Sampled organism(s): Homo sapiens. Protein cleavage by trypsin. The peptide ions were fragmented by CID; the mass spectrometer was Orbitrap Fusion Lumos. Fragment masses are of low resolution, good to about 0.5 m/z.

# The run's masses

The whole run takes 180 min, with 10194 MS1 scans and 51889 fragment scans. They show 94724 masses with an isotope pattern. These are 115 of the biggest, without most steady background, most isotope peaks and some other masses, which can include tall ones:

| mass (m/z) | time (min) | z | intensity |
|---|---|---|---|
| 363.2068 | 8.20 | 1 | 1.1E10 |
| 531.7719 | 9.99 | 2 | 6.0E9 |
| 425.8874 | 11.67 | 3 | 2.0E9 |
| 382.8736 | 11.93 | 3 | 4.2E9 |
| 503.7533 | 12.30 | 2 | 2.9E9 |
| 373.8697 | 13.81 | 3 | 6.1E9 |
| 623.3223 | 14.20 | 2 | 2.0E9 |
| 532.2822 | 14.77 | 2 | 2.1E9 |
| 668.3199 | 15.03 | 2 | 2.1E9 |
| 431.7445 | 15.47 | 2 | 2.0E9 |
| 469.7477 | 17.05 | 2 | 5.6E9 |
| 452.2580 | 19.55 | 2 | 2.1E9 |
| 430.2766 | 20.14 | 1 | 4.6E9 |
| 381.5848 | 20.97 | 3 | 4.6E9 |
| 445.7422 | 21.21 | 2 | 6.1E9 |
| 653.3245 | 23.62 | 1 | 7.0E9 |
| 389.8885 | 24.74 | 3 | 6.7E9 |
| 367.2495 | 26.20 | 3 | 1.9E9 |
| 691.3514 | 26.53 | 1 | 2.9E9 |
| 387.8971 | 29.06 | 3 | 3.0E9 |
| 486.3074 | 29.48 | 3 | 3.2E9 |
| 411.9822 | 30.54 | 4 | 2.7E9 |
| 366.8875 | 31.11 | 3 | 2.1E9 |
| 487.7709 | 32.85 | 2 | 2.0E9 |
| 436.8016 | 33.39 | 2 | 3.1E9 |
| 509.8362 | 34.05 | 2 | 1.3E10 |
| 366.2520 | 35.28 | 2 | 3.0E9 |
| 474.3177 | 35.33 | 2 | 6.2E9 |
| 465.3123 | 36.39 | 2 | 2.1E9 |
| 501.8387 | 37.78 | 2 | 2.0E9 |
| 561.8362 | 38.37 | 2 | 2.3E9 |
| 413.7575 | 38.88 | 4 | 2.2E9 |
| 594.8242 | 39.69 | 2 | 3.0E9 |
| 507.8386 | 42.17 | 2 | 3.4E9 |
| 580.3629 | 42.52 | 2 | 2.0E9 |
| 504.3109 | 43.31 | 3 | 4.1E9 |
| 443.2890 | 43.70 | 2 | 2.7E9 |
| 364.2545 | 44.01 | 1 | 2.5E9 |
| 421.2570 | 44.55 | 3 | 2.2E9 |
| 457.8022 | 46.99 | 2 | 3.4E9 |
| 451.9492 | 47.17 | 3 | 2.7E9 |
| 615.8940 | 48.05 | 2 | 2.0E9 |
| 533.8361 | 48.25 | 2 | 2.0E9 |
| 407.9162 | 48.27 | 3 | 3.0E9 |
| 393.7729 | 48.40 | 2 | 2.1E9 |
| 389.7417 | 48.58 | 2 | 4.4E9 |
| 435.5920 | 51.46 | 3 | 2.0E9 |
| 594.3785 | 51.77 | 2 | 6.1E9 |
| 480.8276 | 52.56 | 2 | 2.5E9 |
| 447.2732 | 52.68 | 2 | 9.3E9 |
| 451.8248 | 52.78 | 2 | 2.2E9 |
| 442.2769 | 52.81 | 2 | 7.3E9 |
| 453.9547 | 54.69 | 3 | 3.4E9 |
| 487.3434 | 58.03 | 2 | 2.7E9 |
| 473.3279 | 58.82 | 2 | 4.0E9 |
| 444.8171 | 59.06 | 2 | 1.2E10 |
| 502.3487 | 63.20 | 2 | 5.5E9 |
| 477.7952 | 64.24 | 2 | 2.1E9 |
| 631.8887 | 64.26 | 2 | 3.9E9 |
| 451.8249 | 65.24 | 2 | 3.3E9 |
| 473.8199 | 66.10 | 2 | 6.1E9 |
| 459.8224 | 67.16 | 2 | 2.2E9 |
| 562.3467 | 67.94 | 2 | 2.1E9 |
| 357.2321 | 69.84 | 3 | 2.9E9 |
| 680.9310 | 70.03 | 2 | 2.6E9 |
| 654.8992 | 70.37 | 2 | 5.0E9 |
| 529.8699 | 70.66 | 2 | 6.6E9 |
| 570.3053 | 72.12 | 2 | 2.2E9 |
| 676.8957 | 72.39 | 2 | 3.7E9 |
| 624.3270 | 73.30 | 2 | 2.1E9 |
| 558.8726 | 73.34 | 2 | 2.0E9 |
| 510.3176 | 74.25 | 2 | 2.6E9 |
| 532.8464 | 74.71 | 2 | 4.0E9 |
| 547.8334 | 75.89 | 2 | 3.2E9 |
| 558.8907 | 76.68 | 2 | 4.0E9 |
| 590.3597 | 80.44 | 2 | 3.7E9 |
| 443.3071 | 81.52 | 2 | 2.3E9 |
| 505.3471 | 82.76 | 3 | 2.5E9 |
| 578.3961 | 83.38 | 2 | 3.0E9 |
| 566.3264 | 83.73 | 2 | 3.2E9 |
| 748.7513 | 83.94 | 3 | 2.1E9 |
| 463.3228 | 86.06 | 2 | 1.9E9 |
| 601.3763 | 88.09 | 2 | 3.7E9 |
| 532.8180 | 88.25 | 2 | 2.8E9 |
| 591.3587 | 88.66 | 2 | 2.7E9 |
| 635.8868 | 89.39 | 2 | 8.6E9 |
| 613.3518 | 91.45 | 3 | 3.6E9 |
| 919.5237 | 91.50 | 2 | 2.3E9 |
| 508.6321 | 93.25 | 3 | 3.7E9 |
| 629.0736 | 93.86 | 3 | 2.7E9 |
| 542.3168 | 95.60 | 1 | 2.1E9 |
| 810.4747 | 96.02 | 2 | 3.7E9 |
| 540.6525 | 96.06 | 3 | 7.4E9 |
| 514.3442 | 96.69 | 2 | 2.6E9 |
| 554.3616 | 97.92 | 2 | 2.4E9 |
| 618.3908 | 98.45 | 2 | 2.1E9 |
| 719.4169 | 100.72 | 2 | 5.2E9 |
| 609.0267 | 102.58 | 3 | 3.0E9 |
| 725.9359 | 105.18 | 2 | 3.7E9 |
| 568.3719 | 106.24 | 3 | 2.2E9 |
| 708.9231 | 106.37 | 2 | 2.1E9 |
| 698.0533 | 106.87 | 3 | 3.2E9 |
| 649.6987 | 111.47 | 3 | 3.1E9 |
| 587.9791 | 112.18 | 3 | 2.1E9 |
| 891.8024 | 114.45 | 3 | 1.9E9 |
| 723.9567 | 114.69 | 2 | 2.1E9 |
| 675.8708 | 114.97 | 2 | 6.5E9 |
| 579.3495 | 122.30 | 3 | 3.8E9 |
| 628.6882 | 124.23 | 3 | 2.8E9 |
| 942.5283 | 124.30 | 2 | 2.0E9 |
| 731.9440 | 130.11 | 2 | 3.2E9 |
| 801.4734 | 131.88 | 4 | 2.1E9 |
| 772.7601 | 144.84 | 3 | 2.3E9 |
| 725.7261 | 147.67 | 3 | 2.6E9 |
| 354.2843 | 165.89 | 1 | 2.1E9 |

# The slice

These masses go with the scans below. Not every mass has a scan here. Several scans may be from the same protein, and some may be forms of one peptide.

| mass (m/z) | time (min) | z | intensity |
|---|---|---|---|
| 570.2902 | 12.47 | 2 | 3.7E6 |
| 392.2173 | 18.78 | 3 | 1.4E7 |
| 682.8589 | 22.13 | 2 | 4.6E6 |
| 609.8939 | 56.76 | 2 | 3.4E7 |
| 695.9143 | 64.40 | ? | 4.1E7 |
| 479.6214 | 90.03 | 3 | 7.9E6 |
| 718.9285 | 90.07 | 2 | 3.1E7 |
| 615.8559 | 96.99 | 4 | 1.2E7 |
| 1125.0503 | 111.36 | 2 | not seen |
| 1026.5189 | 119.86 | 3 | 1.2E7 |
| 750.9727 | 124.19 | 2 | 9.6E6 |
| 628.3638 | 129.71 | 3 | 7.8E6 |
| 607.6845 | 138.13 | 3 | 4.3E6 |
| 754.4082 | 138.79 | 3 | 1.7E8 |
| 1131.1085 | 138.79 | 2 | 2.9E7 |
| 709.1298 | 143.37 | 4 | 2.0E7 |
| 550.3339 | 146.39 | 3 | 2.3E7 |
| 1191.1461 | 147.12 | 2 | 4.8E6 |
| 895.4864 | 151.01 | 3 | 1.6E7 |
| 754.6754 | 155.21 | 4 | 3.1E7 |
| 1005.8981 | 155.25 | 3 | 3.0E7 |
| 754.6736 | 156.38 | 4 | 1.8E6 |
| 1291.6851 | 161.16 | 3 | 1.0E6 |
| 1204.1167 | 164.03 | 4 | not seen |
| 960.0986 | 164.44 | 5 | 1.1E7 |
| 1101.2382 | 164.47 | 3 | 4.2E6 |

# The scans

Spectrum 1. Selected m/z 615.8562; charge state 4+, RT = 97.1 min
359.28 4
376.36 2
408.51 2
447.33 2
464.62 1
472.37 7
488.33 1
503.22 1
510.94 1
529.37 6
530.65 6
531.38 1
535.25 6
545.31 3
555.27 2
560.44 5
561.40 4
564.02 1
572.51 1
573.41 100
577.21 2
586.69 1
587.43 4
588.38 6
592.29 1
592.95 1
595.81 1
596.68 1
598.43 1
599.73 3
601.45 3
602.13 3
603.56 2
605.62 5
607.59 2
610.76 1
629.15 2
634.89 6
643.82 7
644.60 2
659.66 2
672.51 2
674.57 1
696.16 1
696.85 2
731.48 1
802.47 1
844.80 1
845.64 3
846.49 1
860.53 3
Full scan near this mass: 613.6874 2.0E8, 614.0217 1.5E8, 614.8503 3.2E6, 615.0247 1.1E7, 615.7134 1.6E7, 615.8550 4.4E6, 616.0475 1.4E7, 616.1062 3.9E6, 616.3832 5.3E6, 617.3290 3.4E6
Peptide candidates: no peptide assigned

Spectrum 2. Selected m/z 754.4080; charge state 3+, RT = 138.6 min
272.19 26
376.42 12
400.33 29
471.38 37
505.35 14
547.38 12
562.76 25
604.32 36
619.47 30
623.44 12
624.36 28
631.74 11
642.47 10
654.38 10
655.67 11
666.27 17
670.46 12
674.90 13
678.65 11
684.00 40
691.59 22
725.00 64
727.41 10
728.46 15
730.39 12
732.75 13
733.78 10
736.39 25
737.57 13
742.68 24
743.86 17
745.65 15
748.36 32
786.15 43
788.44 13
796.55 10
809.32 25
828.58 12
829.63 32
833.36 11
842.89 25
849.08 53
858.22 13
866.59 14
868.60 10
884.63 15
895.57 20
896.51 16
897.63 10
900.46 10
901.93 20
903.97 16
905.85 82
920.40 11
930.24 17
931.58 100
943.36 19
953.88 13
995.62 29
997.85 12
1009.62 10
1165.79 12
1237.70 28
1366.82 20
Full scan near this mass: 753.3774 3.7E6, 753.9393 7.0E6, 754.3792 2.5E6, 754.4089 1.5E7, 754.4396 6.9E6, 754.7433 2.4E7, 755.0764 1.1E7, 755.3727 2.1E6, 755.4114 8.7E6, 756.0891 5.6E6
Peptide candidates:
1. [+229.1629]-QIPLQSLDLEFGSGFQPR, 99%
Peak labels: 272.19 is y2; 400.33 is y3; 471.38 is b2; 547.38 is y4; 604.32 is y5; 619.47 is b9^2+; 691.59 is y6; 730.39 is y7-H2O; 748.36 is y7; 786.15 is b12^2+; 829.63 is b13^2+; 849.08 is b14-H2O^2+; 858.22 is b14^2+; 868.60 is a6; 895.57 is y8; 931.58 is b15^2+; 995.62 is b16^2+; 1009.62 is b7; 1237.70 is b9; 1366.82 is b10

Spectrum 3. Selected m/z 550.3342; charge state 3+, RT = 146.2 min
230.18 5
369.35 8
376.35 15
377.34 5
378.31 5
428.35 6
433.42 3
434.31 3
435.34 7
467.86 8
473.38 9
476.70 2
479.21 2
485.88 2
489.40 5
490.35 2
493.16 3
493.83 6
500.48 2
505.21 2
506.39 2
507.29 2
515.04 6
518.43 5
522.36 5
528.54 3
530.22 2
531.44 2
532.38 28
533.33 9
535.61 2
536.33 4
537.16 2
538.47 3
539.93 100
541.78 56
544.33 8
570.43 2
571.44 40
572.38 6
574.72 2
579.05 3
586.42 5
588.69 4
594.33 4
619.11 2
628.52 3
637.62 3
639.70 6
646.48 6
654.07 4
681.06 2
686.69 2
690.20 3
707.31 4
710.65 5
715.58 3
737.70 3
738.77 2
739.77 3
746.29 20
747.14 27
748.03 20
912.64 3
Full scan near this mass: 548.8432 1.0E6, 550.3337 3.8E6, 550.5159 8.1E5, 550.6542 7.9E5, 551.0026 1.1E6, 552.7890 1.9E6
Peptide candidates:
1. [+229.1629]-ILDVLEEIPK[+229.1629] with a sodium ion in place of a proton (+21.982 Da); the site is not settled, 85%
Peak labels: 369.35 is y4^2+; 376.35 is y1; 377.34 is y1 isotope; 473.38 is y2; 532.38 is b7^2+; 539.93 is y7^2+; 544.33 is parent-H2O^3+; 571.44 is b3; 572.38 is b3 isotope; 586.42 is y3; 654.07 is y9^2+; 912.64 is b6

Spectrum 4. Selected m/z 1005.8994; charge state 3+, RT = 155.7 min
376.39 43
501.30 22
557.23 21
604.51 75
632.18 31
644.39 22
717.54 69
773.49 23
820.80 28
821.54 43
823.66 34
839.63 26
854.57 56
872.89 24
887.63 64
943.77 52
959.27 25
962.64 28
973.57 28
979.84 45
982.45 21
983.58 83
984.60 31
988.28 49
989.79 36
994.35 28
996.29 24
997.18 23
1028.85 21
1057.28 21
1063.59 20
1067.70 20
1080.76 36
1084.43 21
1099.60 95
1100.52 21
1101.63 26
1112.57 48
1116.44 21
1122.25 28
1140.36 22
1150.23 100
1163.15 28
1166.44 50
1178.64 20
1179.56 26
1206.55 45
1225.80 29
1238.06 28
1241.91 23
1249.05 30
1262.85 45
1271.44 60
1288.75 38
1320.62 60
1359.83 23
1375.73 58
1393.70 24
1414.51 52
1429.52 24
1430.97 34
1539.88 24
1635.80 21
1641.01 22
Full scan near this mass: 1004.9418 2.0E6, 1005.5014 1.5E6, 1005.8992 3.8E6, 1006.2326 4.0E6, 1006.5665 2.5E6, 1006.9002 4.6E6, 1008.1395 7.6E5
Peptide candidates:
1. [+229.1629]-AVLMENIVYLTNSLELEHIEVK[+229.1629], 99%
Peak labels: 376.39 is y1; 604.51 is y3; 644.39 is b4; 717.54 is y4; 773.49 is b5; 839.63 is b13^2+; 854.57 is y5; 872.89 is y20^3+; 887.63 is b6; 959.27 is y14^2+; 983.58 is y6; 984.60 is y6 isotope; 1099.60 is b8; 1100.52 is b8 isotope; 1122.25 is y17^2+; 1150.23 is b18^2+; 1206.55 is b19^2+; 1225.80 is y8; 1262.85 is b9; 1271.44 is b20^2+; 1320.62 is b21^2+; 1375.73 is b10; 1539.88 is y11; 1641.01 is y12

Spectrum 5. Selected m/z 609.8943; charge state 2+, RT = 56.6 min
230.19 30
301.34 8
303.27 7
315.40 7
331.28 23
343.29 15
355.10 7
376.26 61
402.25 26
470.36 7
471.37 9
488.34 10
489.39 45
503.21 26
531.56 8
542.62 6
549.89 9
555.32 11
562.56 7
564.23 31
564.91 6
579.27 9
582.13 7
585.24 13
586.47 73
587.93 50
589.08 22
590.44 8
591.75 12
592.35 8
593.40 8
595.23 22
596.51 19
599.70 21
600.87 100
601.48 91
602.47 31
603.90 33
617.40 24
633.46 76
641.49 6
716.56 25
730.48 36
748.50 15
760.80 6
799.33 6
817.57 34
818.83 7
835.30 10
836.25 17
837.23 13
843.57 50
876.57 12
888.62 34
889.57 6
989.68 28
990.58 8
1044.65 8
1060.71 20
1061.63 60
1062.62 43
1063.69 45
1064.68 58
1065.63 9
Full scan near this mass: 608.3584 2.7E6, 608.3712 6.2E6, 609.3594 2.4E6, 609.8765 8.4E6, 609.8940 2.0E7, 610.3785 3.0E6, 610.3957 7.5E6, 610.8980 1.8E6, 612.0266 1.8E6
Peptide candidates:
1. [+229.1629]-TATNLLK[+229.1629], 90%
2. [+229.1629]-TATNIIK[+229.1629], 5%
Leucine and isoleucine cannot be told apart here.
Peak labels (best match): 303.27 is a1; 331.28 is b1; 376.26 is y1; 402.25 is b2; 471.37 is y2-H2O; 489.39 is y2; 503.21 is b3; 600.87 is parent-H2O^2+; 617.40 is b4; 716.56 is y4; 730.48 is b5; 817.57 is y5; 843.57 is b6; 888.62 is y6; 889.57 is y6 isotope

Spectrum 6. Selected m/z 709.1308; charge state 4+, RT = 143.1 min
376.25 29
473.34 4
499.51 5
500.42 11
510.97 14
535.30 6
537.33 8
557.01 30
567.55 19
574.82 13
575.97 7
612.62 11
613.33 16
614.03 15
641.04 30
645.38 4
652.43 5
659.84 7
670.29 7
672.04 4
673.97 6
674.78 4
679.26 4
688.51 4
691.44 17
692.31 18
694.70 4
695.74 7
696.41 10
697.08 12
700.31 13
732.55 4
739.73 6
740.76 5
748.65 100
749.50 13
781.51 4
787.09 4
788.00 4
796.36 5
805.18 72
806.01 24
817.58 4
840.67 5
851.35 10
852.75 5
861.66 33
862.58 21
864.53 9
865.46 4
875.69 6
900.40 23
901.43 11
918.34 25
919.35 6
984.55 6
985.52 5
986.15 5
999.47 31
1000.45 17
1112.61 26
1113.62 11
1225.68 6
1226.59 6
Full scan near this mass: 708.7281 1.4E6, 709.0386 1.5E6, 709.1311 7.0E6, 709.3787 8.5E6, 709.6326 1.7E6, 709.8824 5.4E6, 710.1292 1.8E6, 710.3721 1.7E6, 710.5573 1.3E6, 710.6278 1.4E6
Peptide candidates:
1. [+229.1629]-YNYDDVLLLSQFIRPHGGMLPR, 99%
Peak labels: 500.42 is b6^2+; 510.97 is y9^2+; 557.01 is b7^2+; 567.55 is y10^2+; 574.82 is y15^3+; 612.62 is y16^3+; 613.33 is y6-NH3 or b8^2+; 641.04 is y11^2+; 652.43 is b3-H2O; 670.29 is b3; 748.65 is y13^2+; 805.18 is y14^2+; 851.35 is b12^2+; 861.66 is y15^2+; 864.53 is y8; 865.46 is y8 isotope; 900.40 is b5; 901.43 is b5 isotope; 918.34 is y16^2+; 999.47 is b6; 1000.45 is b6 isotope; 1112.61 is b7; 1113.62 is b7 isotope; 1225.68 is b8

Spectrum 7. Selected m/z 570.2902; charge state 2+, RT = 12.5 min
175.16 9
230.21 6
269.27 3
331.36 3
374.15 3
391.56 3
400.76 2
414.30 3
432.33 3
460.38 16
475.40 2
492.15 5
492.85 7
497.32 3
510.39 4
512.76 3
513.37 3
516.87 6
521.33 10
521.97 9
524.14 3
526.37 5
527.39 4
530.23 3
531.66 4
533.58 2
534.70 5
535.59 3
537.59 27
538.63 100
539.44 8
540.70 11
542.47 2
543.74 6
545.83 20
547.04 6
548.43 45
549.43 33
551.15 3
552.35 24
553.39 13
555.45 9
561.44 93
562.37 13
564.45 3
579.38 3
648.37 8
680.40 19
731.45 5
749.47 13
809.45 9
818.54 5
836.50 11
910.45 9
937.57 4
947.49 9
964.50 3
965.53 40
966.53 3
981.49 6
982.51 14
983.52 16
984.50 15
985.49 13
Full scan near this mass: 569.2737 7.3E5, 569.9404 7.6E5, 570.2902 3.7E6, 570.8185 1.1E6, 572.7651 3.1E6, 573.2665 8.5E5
Peptide candidates:
1. [+229.1629]-TETSTSER, 99%
Peak labels: 175.16 is y1; 331.36 is b1; 374.15 is y3-NH3; 432.33 is a2; 460.38 is b2; 579.38 is y5; 648.37 is b4; 680.40 is y6; 731.45 is b5-H2O; 749.47 is b5; 809.45 is y7; 818.54 is b6-H2O; 836.50 is b6; 937.57 is a7; 947.49 is b7-H2O; 965.53 is b7; 966.53 is b7 isotope

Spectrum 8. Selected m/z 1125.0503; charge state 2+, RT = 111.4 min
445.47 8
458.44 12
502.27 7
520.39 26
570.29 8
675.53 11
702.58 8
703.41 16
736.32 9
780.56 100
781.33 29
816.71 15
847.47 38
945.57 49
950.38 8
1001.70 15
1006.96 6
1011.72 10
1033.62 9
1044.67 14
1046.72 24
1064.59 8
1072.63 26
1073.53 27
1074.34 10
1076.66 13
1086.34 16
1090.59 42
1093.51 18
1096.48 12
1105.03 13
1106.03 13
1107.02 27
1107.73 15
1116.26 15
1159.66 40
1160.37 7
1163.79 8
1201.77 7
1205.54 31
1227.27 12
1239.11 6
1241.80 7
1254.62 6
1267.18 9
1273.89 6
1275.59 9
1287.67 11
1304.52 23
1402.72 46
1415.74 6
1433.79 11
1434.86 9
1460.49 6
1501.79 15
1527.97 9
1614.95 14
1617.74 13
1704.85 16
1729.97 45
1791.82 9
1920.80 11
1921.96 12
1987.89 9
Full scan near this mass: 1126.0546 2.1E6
Peptide candidates:
1. [+229.1629]-VESSALEVDQDVLDEESR, 99%
Peak labels: 458.44 is b2; 502.27 is y4-H2O; 520.39 is y4; 675.53 is a5; 703.41 is b5; 816.71 is b6; 847.47 is y7; 945.57 is b7; 1044.67 is b8; 1072.63 is y9-H2O; 1073.53 is y9-NH3; 1074.34 is y9-NH3 isotope; 1090.59 is y9; 1116.26 is parent-H2O^2+; 1159.66 is b9; 1205.54 is y10; 1287.67 is b10; 1304.52 is y11; 1402.72 is b11; 1415.74 is y12-H2O; 1433.79 is y12; 1434.86 is y12 isotope; 1501.79 is b12; 1614.95 is b13; 1617.74 is y14; 1704.85 is y15; 1729.97 is b14; 1791.82 is y16; 1920.80 is y17; 1921.96 is y17 isotope; 1987.89 is b16

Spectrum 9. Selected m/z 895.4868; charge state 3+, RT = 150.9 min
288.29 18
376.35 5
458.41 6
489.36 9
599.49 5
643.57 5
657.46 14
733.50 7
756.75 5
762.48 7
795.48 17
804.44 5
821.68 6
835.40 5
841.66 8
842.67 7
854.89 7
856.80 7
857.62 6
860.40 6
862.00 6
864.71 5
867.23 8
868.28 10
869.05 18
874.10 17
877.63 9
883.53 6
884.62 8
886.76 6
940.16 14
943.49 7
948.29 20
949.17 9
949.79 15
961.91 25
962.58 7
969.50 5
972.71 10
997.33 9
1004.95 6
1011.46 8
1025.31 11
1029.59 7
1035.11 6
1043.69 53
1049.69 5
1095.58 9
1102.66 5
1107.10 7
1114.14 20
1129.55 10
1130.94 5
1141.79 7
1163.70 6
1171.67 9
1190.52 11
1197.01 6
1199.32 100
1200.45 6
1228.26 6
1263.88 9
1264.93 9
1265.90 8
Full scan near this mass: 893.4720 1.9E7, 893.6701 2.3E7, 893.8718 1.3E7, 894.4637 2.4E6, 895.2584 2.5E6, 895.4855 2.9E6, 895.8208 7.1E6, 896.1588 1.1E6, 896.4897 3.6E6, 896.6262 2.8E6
Peptide candidates:
1. [+229.1629]-LDQLK[+229.1629]QEFEFWYPVDLR, 99%
Peak labels: 288.29 is y2; 458.41 is b2; 599.49 is y5; 657.46 is b7^2+; 762.48 is y6; 795.48 is b9^2+; 869.05 is b10^2+; 948.29 is y7; 949.17 is y7 isotope; 961.91 is b11^2+; 1043.69 is b12^2+; 1095.58 is y8; 1114.14 is y15^2+; 1141.79 is b14^2+; 1171.67 is y16^2+; 1199.32 is b15^2+

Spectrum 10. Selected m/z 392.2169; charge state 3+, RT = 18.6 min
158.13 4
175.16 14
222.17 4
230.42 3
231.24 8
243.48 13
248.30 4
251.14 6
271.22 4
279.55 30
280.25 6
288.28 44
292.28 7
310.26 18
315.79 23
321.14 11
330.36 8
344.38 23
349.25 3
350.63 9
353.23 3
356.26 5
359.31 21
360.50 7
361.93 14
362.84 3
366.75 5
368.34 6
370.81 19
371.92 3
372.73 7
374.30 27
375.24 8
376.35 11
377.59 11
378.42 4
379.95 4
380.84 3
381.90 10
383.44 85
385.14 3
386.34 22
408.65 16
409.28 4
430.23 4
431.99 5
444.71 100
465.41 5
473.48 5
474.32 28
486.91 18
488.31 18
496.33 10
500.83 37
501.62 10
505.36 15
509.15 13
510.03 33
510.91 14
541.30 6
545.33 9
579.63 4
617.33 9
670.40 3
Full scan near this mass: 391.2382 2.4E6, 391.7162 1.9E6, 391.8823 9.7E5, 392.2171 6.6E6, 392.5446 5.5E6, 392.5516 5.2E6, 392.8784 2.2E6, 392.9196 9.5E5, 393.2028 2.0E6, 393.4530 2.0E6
Peptide candidates:
1. [+229.1629]-GRDEEALR, 99%
Peak labels: 175.16 is y1; 288.28 is y2; 344.38 is b4^2+; 359.31 is y3; 360.50 is y3 isotope; 366.75 is y6^2+; 386.34 is parent-H2O^3+; 408.65 is b5^2+; 444.71 is y7^2+ or b6^2+; 488.31 is y4; 500.83 is b7^2+; 541.30 is b3-NH3; 617.33 is y5

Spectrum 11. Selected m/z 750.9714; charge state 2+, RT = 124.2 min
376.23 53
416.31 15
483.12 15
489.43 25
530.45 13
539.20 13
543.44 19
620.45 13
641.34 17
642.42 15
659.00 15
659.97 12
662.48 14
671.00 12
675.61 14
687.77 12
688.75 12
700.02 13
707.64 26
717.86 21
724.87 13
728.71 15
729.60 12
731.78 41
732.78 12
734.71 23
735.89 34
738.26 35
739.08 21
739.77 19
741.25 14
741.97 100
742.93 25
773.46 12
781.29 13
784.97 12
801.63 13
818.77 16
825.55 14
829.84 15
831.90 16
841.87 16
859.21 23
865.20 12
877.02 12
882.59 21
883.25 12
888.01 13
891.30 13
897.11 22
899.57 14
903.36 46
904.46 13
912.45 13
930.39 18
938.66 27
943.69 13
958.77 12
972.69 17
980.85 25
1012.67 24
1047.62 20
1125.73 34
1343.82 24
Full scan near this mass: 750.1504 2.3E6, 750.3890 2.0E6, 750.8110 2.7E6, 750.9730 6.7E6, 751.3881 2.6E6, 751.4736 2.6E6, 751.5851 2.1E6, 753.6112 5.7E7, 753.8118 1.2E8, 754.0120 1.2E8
Peptide candidates:
1. [+229.1629]-GELIQELIK[+229.1629], 99%
Peak labels: 376.23 is y1; 416.31 is b2; 489.43 is y2; 543.44 is y7^2+; 731.78 is y4; 732.78 is y4 isotope; 741.97 is parent-H2O^2+; 882.59 is b6-NH3; 899.57 is b6; 972.69 is y6; 1012.67 is b7; 1125.73 is b8

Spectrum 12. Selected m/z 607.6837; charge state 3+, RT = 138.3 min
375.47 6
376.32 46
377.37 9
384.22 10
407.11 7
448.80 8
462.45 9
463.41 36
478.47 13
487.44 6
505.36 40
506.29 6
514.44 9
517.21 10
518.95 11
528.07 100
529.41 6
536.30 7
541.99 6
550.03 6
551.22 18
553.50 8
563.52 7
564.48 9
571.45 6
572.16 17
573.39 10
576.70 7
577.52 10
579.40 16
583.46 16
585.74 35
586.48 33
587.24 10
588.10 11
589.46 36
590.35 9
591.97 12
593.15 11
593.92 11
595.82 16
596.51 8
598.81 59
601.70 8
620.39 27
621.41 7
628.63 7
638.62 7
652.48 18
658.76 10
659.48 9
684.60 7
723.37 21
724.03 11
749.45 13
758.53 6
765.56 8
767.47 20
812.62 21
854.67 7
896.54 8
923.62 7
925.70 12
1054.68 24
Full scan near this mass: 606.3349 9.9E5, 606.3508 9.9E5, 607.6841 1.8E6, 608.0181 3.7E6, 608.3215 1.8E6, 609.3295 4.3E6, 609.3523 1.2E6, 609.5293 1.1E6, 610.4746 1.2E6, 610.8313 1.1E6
Peptide candidates:
1. [+229.1629]-ILDLQLEFDEK[+229.1629], 99%
Peak labels: 376.32 is y1; 377.37 is y1 isotope; 384.22 is y4^2+; 448.80 is y5^2+; 463.41 is b6^2+; 487.44 is y2-H2O; 505.36 is y2; 506.29 is y2 isotope; 518.95 is b7-H2O^2+; 528.07 is b7^2+; 571.45 is b3; 620.39 is y3; 621.41 is y3 isotope; 684.60 is b4; 723.37 is b10^2+; 749.45 is y4-H2O; 767.47 is y4; 812.62 is b5; 896.54 is y5; 925.70 is b6; 1054.68 is b7

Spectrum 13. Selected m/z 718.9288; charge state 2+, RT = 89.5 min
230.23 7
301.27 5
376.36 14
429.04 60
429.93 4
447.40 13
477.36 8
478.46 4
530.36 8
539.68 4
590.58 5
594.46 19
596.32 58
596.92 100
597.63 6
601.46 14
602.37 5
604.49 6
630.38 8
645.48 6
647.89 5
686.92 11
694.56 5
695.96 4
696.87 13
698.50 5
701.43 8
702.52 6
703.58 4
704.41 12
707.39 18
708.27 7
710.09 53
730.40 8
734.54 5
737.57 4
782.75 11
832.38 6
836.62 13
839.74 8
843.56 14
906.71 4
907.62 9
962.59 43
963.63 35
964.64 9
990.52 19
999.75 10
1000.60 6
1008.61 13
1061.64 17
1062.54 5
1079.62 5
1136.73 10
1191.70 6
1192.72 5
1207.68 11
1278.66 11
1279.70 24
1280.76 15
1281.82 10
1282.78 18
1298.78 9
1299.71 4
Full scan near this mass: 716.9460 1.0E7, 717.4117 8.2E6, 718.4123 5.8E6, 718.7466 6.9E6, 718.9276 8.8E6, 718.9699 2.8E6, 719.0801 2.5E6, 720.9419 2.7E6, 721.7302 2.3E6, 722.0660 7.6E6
Peptide candidates:
1. [+229.1629]-AQTAELFAK[+229.1629], 99%
Peak labels: 301.27 is b1; 376.36 is y1; 447.40 is y2; 530.36 is b3; 594.46 is y3; 601.46 is b4; 602.37 is b4 isotope; 707.39 is y4; 708.27 is y4 isotope; 710.09 is parent-H2O^2+; 730.40 is b5; 836.62 is y5; 843.56 is b6; 907.62 is y6; 962.59 is a7; 990.52 is b7; 1008.61 is y7; 1061.64 is b8; 1062.54 is b8 isotope; 1136.73 is y8

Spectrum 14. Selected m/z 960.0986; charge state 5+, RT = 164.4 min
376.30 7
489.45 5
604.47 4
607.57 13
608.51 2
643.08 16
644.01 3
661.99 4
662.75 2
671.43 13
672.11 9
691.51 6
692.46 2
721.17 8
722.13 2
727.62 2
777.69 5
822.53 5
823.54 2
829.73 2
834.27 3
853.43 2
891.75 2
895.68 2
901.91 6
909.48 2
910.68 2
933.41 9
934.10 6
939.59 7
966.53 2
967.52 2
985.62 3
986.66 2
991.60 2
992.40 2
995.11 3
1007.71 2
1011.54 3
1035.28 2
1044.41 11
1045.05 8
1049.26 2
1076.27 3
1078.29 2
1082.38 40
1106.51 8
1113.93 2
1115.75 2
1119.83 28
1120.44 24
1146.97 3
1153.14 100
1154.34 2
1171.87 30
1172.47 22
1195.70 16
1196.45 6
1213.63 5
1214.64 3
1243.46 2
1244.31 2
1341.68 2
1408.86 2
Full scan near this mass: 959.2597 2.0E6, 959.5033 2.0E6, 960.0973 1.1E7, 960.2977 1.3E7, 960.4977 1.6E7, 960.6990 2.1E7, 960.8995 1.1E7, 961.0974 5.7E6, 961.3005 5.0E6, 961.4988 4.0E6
Peptide candidates:
1. [+229.1629]-GDQIGSYFGSVLC[+57.0215]SVDVDK[+229.1629]DTITDVLLVGAPMYMSDLK[+229.1629], 90%
Peak labels: 376.30 is y1; 489.45 is y2; 604.47 is y3; 607.57 is y8^2+; 643.08 is y9^2+; 671.43 is y10^2+; 691.51 is y4; 692.46 is y4 isotope; 721.17 is y11^2+; 822.53 is y5; 823.54 is y5 isotope; 933.41 is b7-NH3; 985.62 is y6; 986.66 is y6 isotope; 1153.14 is y27^3+; 1195.70 is y8-H2O; 1213.63 is y8; 1214.64 is y8 isotope; 1341.68 is y10

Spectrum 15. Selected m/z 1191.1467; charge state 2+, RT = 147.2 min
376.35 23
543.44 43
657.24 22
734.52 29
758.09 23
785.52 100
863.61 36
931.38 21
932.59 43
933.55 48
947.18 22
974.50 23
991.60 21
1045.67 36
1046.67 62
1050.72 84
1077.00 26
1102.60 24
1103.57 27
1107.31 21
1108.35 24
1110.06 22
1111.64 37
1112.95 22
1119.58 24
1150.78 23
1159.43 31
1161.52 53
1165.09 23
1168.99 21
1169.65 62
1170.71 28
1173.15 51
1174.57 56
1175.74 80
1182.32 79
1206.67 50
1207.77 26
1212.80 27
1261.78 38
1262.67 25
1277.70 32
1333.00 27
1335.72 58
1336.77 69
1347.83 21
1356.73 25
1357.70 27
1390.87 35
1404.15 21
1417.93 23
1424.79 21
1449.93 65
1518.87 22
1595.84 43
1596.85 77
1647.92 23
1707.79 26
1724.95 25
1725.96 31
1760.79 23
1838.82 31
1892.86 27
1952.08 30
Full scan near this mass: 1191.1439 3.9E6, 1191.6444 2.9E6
Peptide candidates:
1. [+229.1629]-AELLEFLESQQENMIK[+229.1629] isolated at M+1, 80%
2. [+229.1629]-AELLEFLESQ[+0.9840]QENMIK[+229.1629], 20%
Deamidation and a 13C precursor both add about 1 Da.
Peak labels (best match): 376.35 is y1; 543.44 is b3; 734.52 is y4; 785.52 is b5; 863.61 is y5; 932.59 is b6; 974.50 is y6-NH3; 991.60 is y6; 1045.67 is b7; 1102.60 is y7-NH3; 1119.58 is y7; 1174.57 is b8; 1206.67 is y8; 1207.77 is y8 isotope; 1261.78 is b9; 1262.67 is b9 isotope; 1335.72 is y9; 1595.84 is y11; 1724.95 is y12; 1725.96 is y12 isotope

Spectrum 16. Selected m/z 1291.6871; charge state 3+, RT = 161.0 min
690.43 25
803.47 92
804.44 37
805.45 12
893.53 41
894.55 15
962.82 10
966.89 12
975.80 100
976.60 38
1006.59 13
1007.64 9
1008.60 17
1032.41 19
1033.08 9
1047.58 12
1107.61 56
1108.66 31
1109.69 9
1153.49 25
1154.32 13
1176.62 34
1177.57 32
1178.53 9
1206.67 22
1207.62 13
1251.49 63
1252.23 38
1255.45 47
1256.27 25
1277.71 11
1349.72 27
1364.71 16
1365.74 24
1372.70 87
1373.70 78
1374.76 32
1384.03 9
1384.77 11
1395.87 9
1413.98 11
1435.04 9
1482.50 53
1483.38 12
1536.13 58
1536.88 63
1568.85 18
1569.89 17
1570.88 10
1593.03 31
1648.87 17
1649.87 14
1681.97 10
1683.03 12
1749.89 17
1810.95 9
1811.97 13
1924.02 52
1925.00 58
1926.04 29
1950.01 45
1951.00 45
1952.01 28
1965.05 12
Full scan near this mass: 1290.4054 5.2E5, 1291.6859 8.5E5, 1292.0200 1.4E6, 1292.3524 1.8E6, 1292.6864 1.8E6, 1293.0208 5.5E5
Peptide candidates:
1. [+229.1629]-DDMVLPFEPVPVIEIPGFGNLSAVTIC[+57.0215]DELK[+229.1629], 99%
Peak labels: 690.43 is b4; 803.47 is b5; 804.44 is b5 isotope; 893.53 is y5; 894.55 is y5 isotope; 962.82 is b15^2+; 975.80 is y16^2+; 1006.59 is y6; 1007.64 is y6 isotope; 1032.41 is y17^2+; 1047.58 is b7; 1107.61 is y7; 1108.66 is y7 isotope; 1153.49 is y19^2+; 1176.62 is b8; 1206.67 is y8; 1207.62 is y8 isotope; 1251.49 is y21^2+; 1255.45 is b21^2+; 1277.71 is y9; 1349.72 is y23^2+; 1364.71 is y10; 1372.70 is b10; 1373.70 is b10 isotope; 1384.03 is b24^2+; 1413.98 is y24^2+; 1536.13 is y26^2+; 1568.85 is b12; 1569.89 is b12 isotope; 1648.87 is y13; 1649.87 is y13 isotope; 1681.97 is b13; 1683.03 is b13 isotope; 1749.89 is b30^2+; 1810.95 is b14; 1924.02 is b15; 1925.00 is b15 isotope; 1950.01 is y16; 1951.00 is y16 isotope

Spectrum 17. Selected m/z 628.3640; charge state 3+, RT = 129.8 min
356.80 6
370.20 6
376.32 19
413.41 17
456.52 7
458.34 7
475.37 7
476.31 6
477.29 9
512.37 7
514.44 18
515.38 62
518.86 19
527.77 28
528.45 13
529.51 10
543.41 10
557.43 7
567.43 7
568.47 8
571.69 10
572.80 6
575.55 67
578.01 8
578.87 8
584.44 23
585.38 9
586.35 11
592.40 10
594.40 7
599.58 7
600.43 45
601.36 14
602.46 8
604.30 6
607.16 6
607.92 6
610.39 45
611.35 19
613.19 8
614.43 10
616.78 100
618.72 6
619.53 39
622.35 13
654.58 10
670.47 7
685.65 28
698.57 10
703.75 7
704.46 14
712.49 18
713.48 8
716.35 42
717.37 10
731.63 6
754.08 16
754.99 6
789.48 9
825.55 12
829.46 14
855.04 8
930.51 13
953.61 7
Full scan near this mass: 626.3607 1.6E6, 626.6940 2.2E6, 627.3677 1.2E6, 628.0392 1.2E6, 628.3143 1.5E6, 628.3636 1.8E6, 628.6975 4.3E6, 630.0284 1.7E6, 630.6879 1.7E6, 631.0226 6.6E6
Peptide candidates:
1. [+229.1629]-LLQQLQTLDSPELR, 99%
Peak labels: 514.44 is y4; 518.86 is b7-H2O^2+; 527.77 is b7^2+; 567.43 is b3-NH3; 575.55 is b8-H2O^2+; 584.44 is b3 or b8^2+; 586.35 is y10^2+; 601.36 is y5; 622.35 is parent-H2O^3+; 685.65 is b10^2+; 712.49 is b4; 713.48 is b4 isotope; 716.35 is y6; 717.37 is y6 isotope; 789.48 is b12-H2O^2+; 825.55 is b5; 829.46 is y7; 855.04 is b13^2+; 930.51 is y8; 953.61 is b6

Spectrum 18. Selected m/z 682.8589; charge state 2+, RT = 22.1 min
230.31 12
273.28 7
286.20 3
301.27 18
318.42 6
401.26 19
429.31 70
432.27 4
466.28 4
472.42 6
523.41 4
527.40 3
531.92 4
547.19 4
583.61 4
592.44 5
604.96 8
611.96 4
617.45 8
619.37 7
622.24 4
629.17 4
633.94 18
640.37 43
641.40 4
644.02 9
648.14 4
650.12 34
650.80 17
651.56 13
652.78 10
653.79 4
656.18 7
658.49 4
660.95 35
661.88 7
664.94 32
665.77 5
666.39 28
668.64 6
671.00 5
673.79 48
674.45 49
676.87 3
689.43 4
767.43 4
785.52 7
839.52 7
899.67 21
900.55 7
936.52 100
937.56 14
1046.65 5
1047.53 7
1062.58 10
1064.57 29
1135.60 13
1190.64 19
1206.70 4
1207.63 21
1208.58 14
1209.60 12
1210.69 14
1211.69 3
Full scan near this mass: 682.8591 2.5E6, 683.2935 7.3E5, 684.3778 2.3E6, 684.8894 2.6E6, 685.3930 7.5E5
Peptide candidates:
1. [+229.1629]-AQPGTTNYQR, 99%
Peak labels: 273.28 is a1; 286.20 is y2-NH3; 301.27 is b1; 401.26 is a2; 429.31 is b2; 466.28 is y3; 666.39 is b5-H2O; 673.79 is parent-H2O^2+; 767.43 is b6-H2O; 785.52 is b6; 839.52 is y7; 899.67 is b7; 900.55 is b7 isotope; 936.52 is y8; 937.56 is y8 isotope; 1046.65 is y9-H2O; 1047.53 is y9-NH3; 1062.58 is b8; 1064.57 is y9; 1190.64 is b9

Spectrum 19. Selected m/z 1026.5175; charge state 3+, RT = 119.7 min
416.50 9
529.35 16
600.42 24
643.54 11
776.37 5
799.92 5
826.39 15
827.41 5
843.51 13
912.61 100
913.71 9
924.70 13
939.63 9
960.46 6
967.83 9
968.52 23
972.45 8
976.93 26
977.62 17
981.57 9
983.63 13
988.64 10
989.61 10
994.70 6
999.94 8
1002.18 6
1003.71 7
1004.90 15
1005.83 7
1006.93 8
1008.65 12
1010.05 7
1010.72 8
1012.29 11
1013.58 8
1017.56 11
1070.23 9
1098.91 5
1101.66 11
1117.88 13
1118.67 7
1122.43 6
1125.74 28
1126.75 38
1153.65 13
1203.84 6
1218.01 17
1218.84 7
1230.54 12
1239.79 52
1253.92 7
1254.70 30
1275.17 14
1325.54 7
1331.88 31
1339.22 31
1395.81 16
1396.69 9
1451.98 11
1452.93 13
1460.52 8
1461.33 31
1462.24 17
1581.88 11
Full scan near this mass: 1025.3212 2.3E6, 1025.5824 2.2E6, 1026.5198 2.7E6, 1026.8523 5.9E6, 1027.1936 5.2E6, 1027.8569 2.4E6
Peptide candidates:
1. [+229.1629]-GELAPELGEEPQPRDEEEAELELLR, 99%
Peak labels: 529.35 is b3; 600.42 is b4; 643.54 is y5; 799.92 is y13^2+; 826.39 is b6; 827.41 is b6 isotope; 843.51 is y7; 912.61 is y15^2+; 924.70 is b15^2+; 939.63 is b7; 972.45 is y8; 976.93 is y16^2+; 1070.23 is y18^2+; 1101.66 is y9; 1125.74 is b9; 1126.75 is y19^2+; 1153.65 is b19^2+; 1218.01 is b20^2+; 1239.79 is y21^2+; 1254.70 is b10; 1331.88 is y23^2+; 1339.22 is b22^2+; 1395.81 is b23^2+

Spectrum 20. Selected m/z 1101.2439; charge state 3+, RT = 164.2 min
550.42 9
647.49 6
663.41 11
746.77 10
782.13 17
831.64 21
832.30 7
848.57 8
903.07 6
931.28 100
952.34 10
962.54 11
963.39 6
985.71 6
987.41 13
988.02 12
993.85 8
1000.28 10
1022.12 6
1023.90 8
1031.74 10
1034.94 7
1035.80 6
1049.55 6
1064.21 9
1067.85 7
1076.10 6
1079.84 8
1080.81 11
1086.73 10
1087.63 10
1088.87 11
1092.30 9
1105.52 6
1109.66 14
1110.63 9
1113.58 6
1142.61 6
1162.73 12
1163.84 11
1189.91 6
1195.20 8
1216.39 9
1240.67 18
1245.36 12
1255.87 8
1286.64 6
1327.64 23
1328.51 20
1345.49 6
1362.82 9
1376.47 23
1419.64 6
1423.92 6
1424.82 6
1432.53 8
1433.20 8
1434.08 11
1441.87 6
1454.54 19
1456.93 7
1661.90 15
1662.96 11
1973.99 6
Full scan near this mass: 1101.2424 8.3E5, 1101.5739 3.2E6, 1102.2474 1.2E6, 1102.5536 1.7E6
Peptide candidates: unknown

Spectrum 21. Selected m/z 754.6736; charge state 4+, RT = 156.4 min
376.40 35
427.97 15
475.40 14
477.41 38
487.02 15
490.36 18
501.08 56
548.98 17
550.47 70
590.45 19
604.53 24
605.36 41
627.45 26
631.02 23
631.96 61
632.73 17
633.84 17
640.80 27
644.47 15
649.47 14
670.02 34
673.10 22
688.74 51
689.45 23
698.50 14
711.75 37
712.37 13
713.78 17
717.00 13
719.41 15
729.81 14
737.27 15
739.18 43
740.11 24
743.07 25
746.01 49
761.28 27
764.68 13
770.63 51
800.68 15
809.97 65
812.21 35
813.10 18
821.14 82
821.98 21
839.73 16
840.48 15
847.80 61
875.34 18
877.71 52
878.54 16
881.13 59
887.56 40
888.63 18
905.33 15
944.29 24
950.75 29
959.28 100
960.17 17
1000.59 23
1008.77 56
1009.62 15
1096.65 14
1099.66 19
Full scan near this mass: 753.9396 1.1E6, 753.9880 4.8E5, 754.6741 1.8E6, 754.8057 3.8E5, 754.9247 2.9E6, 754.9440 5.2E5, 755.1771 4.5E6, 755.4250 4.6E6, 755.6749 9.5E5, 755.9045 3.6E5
Same neutral mass as scan 4, in a different charge state. The peaks in common include scan 4's b4, b6, b8, b13^2+, y1, y3 and y14^2+.
Peptide candidates:
1. [+229.1629]-AVLMENIVYLTNSLELEHIEVK[+229.1629], 99%
Peak labels: 376.40 is y1; 427.97 is y5^2+; 475.40 is y2; 548.98 is y7^2+; 604.53 is y3; 644.47 is b4; 670.02 is y9^2+; 739.18 is b11^2+; 770.63 is y11^2+; 821.14 is y12^2+; 839.73 is b13^2+; 877.71 is y13^2+; 887.56 is b6; 888.63 is b6 isotope; 959.28 is y14^2+; 1000.59 is b7; 1008.77 is y15^2+; 1096.65 is y7; 1099.66 is b8

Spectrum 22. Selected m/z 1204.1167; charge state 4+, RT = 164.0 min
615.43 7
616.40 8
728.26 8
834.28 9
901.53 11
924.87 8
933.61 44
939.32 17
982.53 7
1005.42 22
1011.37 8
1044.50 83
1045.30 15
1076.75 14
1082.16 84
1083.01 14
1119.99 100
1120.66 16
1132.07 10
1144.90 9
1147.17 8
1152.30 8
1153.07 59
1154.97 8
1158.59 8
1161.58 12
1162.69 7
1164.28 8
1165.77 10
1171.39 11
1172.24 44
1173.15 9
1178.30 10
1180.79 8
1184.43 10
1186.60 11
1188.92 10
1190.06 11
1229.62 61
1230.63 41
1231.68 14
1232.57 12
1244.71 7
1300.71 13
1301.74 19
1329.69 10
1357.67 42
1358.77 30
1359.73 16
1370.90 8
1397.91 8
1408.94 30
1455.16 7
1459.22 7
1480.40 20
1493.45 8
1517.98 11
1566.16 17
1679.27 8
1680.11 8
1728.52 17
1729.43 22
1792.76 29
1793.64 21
Peptide candidates:
1. [+229.1629]-GDQ[+0.9840]IGSYFGSVLC[+57.0215]SVDVDK[+229.1629]DTITDVLLVGAPMYM[+15.9949]SDLK[+229.1629], 50%
2. [+229.1629]-GDQ[+0.9840]IGSYFGSVLC[+57.0215]SVDVDK[+229.1629]DTITDVLLVGAPM[+15.9949]YMSDLK[+229.1629], 25%
The site of the modification is ambiguous.
Peak labels (best match): 615.43 is y8^2+; 616.40 is a4; 1005.42 is y23^3+; 1120.66 is y26^3+; 1154.97 is y19-H2O^2+; 1158.59 is y27^3+; 1164.28 is y19^2+; 1229.62 is y8; 1230.63 is y8 isotope; 1300.71 is y9; 1301.74 is b20^2+; 1357.67 is y10; 1358.77 is y10 isotope; 1408.94 is b22^2+; 1459.22 is b23^2+; 1566.16 is b25^2+; 1679.27 is b27^2+; 1792.76 is b30^2+

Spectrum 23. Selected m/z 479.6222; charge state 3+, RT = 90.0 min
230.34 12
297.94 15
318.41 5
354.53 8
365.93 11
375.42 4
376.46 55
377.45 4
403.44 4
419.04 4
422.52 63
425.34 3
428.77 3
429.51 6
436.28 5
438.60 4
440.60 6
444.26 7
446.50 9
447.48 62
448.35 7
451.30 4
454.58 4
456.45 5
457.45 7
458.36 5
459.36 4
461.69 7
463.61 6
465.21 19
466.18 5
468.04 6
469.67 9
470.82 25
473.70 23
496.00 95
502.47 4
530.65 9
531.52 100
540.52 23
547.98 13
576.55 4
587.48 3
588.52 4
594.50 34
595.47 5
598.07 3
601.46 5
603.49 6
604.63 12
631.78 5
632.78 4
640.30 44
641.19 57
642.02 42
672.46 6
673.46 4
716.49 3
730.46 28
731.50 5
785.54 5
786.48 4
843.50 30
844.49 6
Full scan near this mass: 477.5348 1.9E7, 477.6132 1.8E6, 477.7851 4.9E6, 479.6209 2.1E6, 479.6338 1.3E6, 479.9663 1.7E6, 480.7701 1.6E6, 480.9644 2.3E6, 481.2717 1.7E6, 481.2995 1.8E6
The same neutral mass as scan 13, at another charge. Recurring here: that scan's b4, b5, b6, y1, y2 and y3.
Peptide candidates:
1. [+229.1629]-AQTAELFAK[+229.1629], 99%
Peak labels: 297.94 is y3^2+; 354.53 is y4^2+; 365.93 is b5^2+; 376.46 is y1; 377.45 is y1 isotope; 419.04 is y5^2+; 422.52 is b6^2+; 447.48 is y2; 448.35 is y2 isotope; 454.58 is y6^2+; 473.70 is parent-H2O^3+; 496.00 is b7^2+; 502.47 is a3; 531.52 is b8^2+; 594.50 is y3; 595.47 is y3 isotope; 601.46 is b4; 730.46 is b5; 731.50 is b5 isotope; 843.50 is b6; 844.49 is b6 isotope

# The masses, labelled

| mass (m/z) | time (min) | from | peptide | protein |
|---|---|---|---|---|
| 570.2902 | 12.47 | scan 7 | [+229.1629]-TETSTSER | MUC16 |
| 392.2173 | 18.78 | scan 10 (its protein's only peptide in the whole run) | [+229.1629]-GRDEEALR | SLC2A6 (rests on one peptide) |
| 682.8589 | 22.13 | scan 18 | [+229.1629]-AQPGTTNYQR | MUC16 |
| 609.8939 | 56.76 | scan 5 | [+229.1629]-TATNLLK[+229.1629] | DNAJC13 (or a close relative) |
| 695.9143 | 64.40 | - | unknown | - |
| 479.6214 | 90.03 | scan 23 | [+229.1629]-AQTAELFAK[+229.1629] | DNAJC13 |
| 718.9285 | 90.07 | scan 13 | [+229.1629]-AQTAELFAK[+229.1629] | DNAJC13 |
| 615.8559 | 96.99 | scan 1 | unknown | - |
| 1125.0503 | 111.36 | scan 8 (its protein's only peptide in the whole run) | [+229.1629]-VESSALEVDQDVLDEESR | SNX16 (rests on one peptide) |
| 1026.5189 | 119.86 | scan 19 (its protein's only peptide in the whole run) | [+229.1629]-GELAPELGEEPQPRDEEEAELELLR | POLD4 (rests on one peptide) |
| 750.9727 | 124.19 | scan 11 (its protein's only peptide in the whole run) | [+229.1629]-GELIQELIK[+229.1629] | LPIN3 (rests on one peptide) |
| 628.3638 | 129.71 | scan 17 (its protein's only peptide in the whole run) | [+229.1629]-LLQQLQTLDSPELR | TSC2 (rests on one peptide) |
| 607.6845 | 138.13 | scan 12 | [+229.1629]-ILDLQLEFDEK[+229.1629] | LARS1 |
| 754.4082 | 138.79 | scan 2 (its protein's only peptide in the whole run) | [+229.1629]-QIPLQSLDLEFGSGFQPR | EMC1 (rests on one peptide) |
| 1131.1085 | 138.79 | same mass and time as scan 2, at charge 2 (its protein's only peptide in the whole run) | [+229.1629]-QIPLQSLDLEFGSGFQPR | EMC1 (rests on one peptide) |
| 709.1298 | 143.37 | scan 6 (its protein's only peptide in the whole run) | [+229.1629]-YNYDDVLLLSQFIRPHGGMLPR | MRPS18A (rests on one peptide) |
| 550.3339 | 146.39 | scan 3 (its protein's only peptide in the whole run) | [+229.1629]-ILDVLEEIPK[+229.1629] and a sodium ion in place of a proton (+21.982 Da), position not fixed by the fragments | NDUFA5 (rests on one peptide) |
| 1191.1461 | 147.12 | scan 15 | [+229.1629]-AELLEFLESQQENMIK[+229.1629] isolated at M+1 (uncertain) | DNAJC13 |
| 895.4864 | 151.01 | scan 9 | [+229.1629]-LDQLK[+229.1629]QEFEFWYPVDLR | LARS1 |
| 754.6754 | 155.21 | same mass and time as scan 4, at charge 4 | [+229.1629]-AVLMENIVYLTNSLELEHIEVK[+229.1629] | LARS1 |
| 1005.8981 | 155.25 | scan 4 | [+229.1629]-AVLMENIVYLTNSLELEHIEVK[+229.1629] | LARS1 |
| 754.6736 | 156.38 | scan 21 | [+229.1629]-AVLMENIVYLTNSLELEHIEVK[+229.1629] | LARS1 |
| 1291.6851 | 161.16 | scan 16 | [+229.1629]-DDMVLPFEPVPVIEIPGFGNLSAVTIC[+57.0215]DELK[+229.1629] | LARS1 |
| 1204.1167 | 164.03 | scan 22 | [+229.1629]-GDQ[+0.9840]IGSYFGSVLC[+57.0215]SVDVDK[+229.1629]DTITDVLLVGAPMYM[+15.9949]SDLK[+229.1629] (uncertain) | ITGA2, if the peptide is right |
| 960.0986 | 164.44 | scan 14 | [+229.1629]-GDQIGSYFGSVLC[+57.0215]SVDVDK[+229.1629]DTITDVLLVGAPMYMSDLK[+229.1629] | ITGA2 |
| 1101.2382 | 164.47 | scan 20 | unknown | - |

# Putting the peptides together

- Scans 4, 9, 12, 16 and 21: 4 peptides of Leucine--tRNA ligase, cytoplasmic (LARS1, Q9P2J5). These scans cover residues 420-450, 655-671 and 1007-1039 of its 1176 residues.
- Scans 5, 13, 15 and 23: 3 peptides of DnaJ homolog subfamily C member 13 (DNAJC13, O75165). These scans cover residues 647-653, 1650-1665 and 1873-1881 of its 2243 residues. 1 of the peptides could also come from a close relative.
- Scans 7 and 18: 2 peptides of Mucin-16 (MUC16, Q8WXI7). These scans cover residues 3654-3661 and 14339-14348 of its 14507 residues.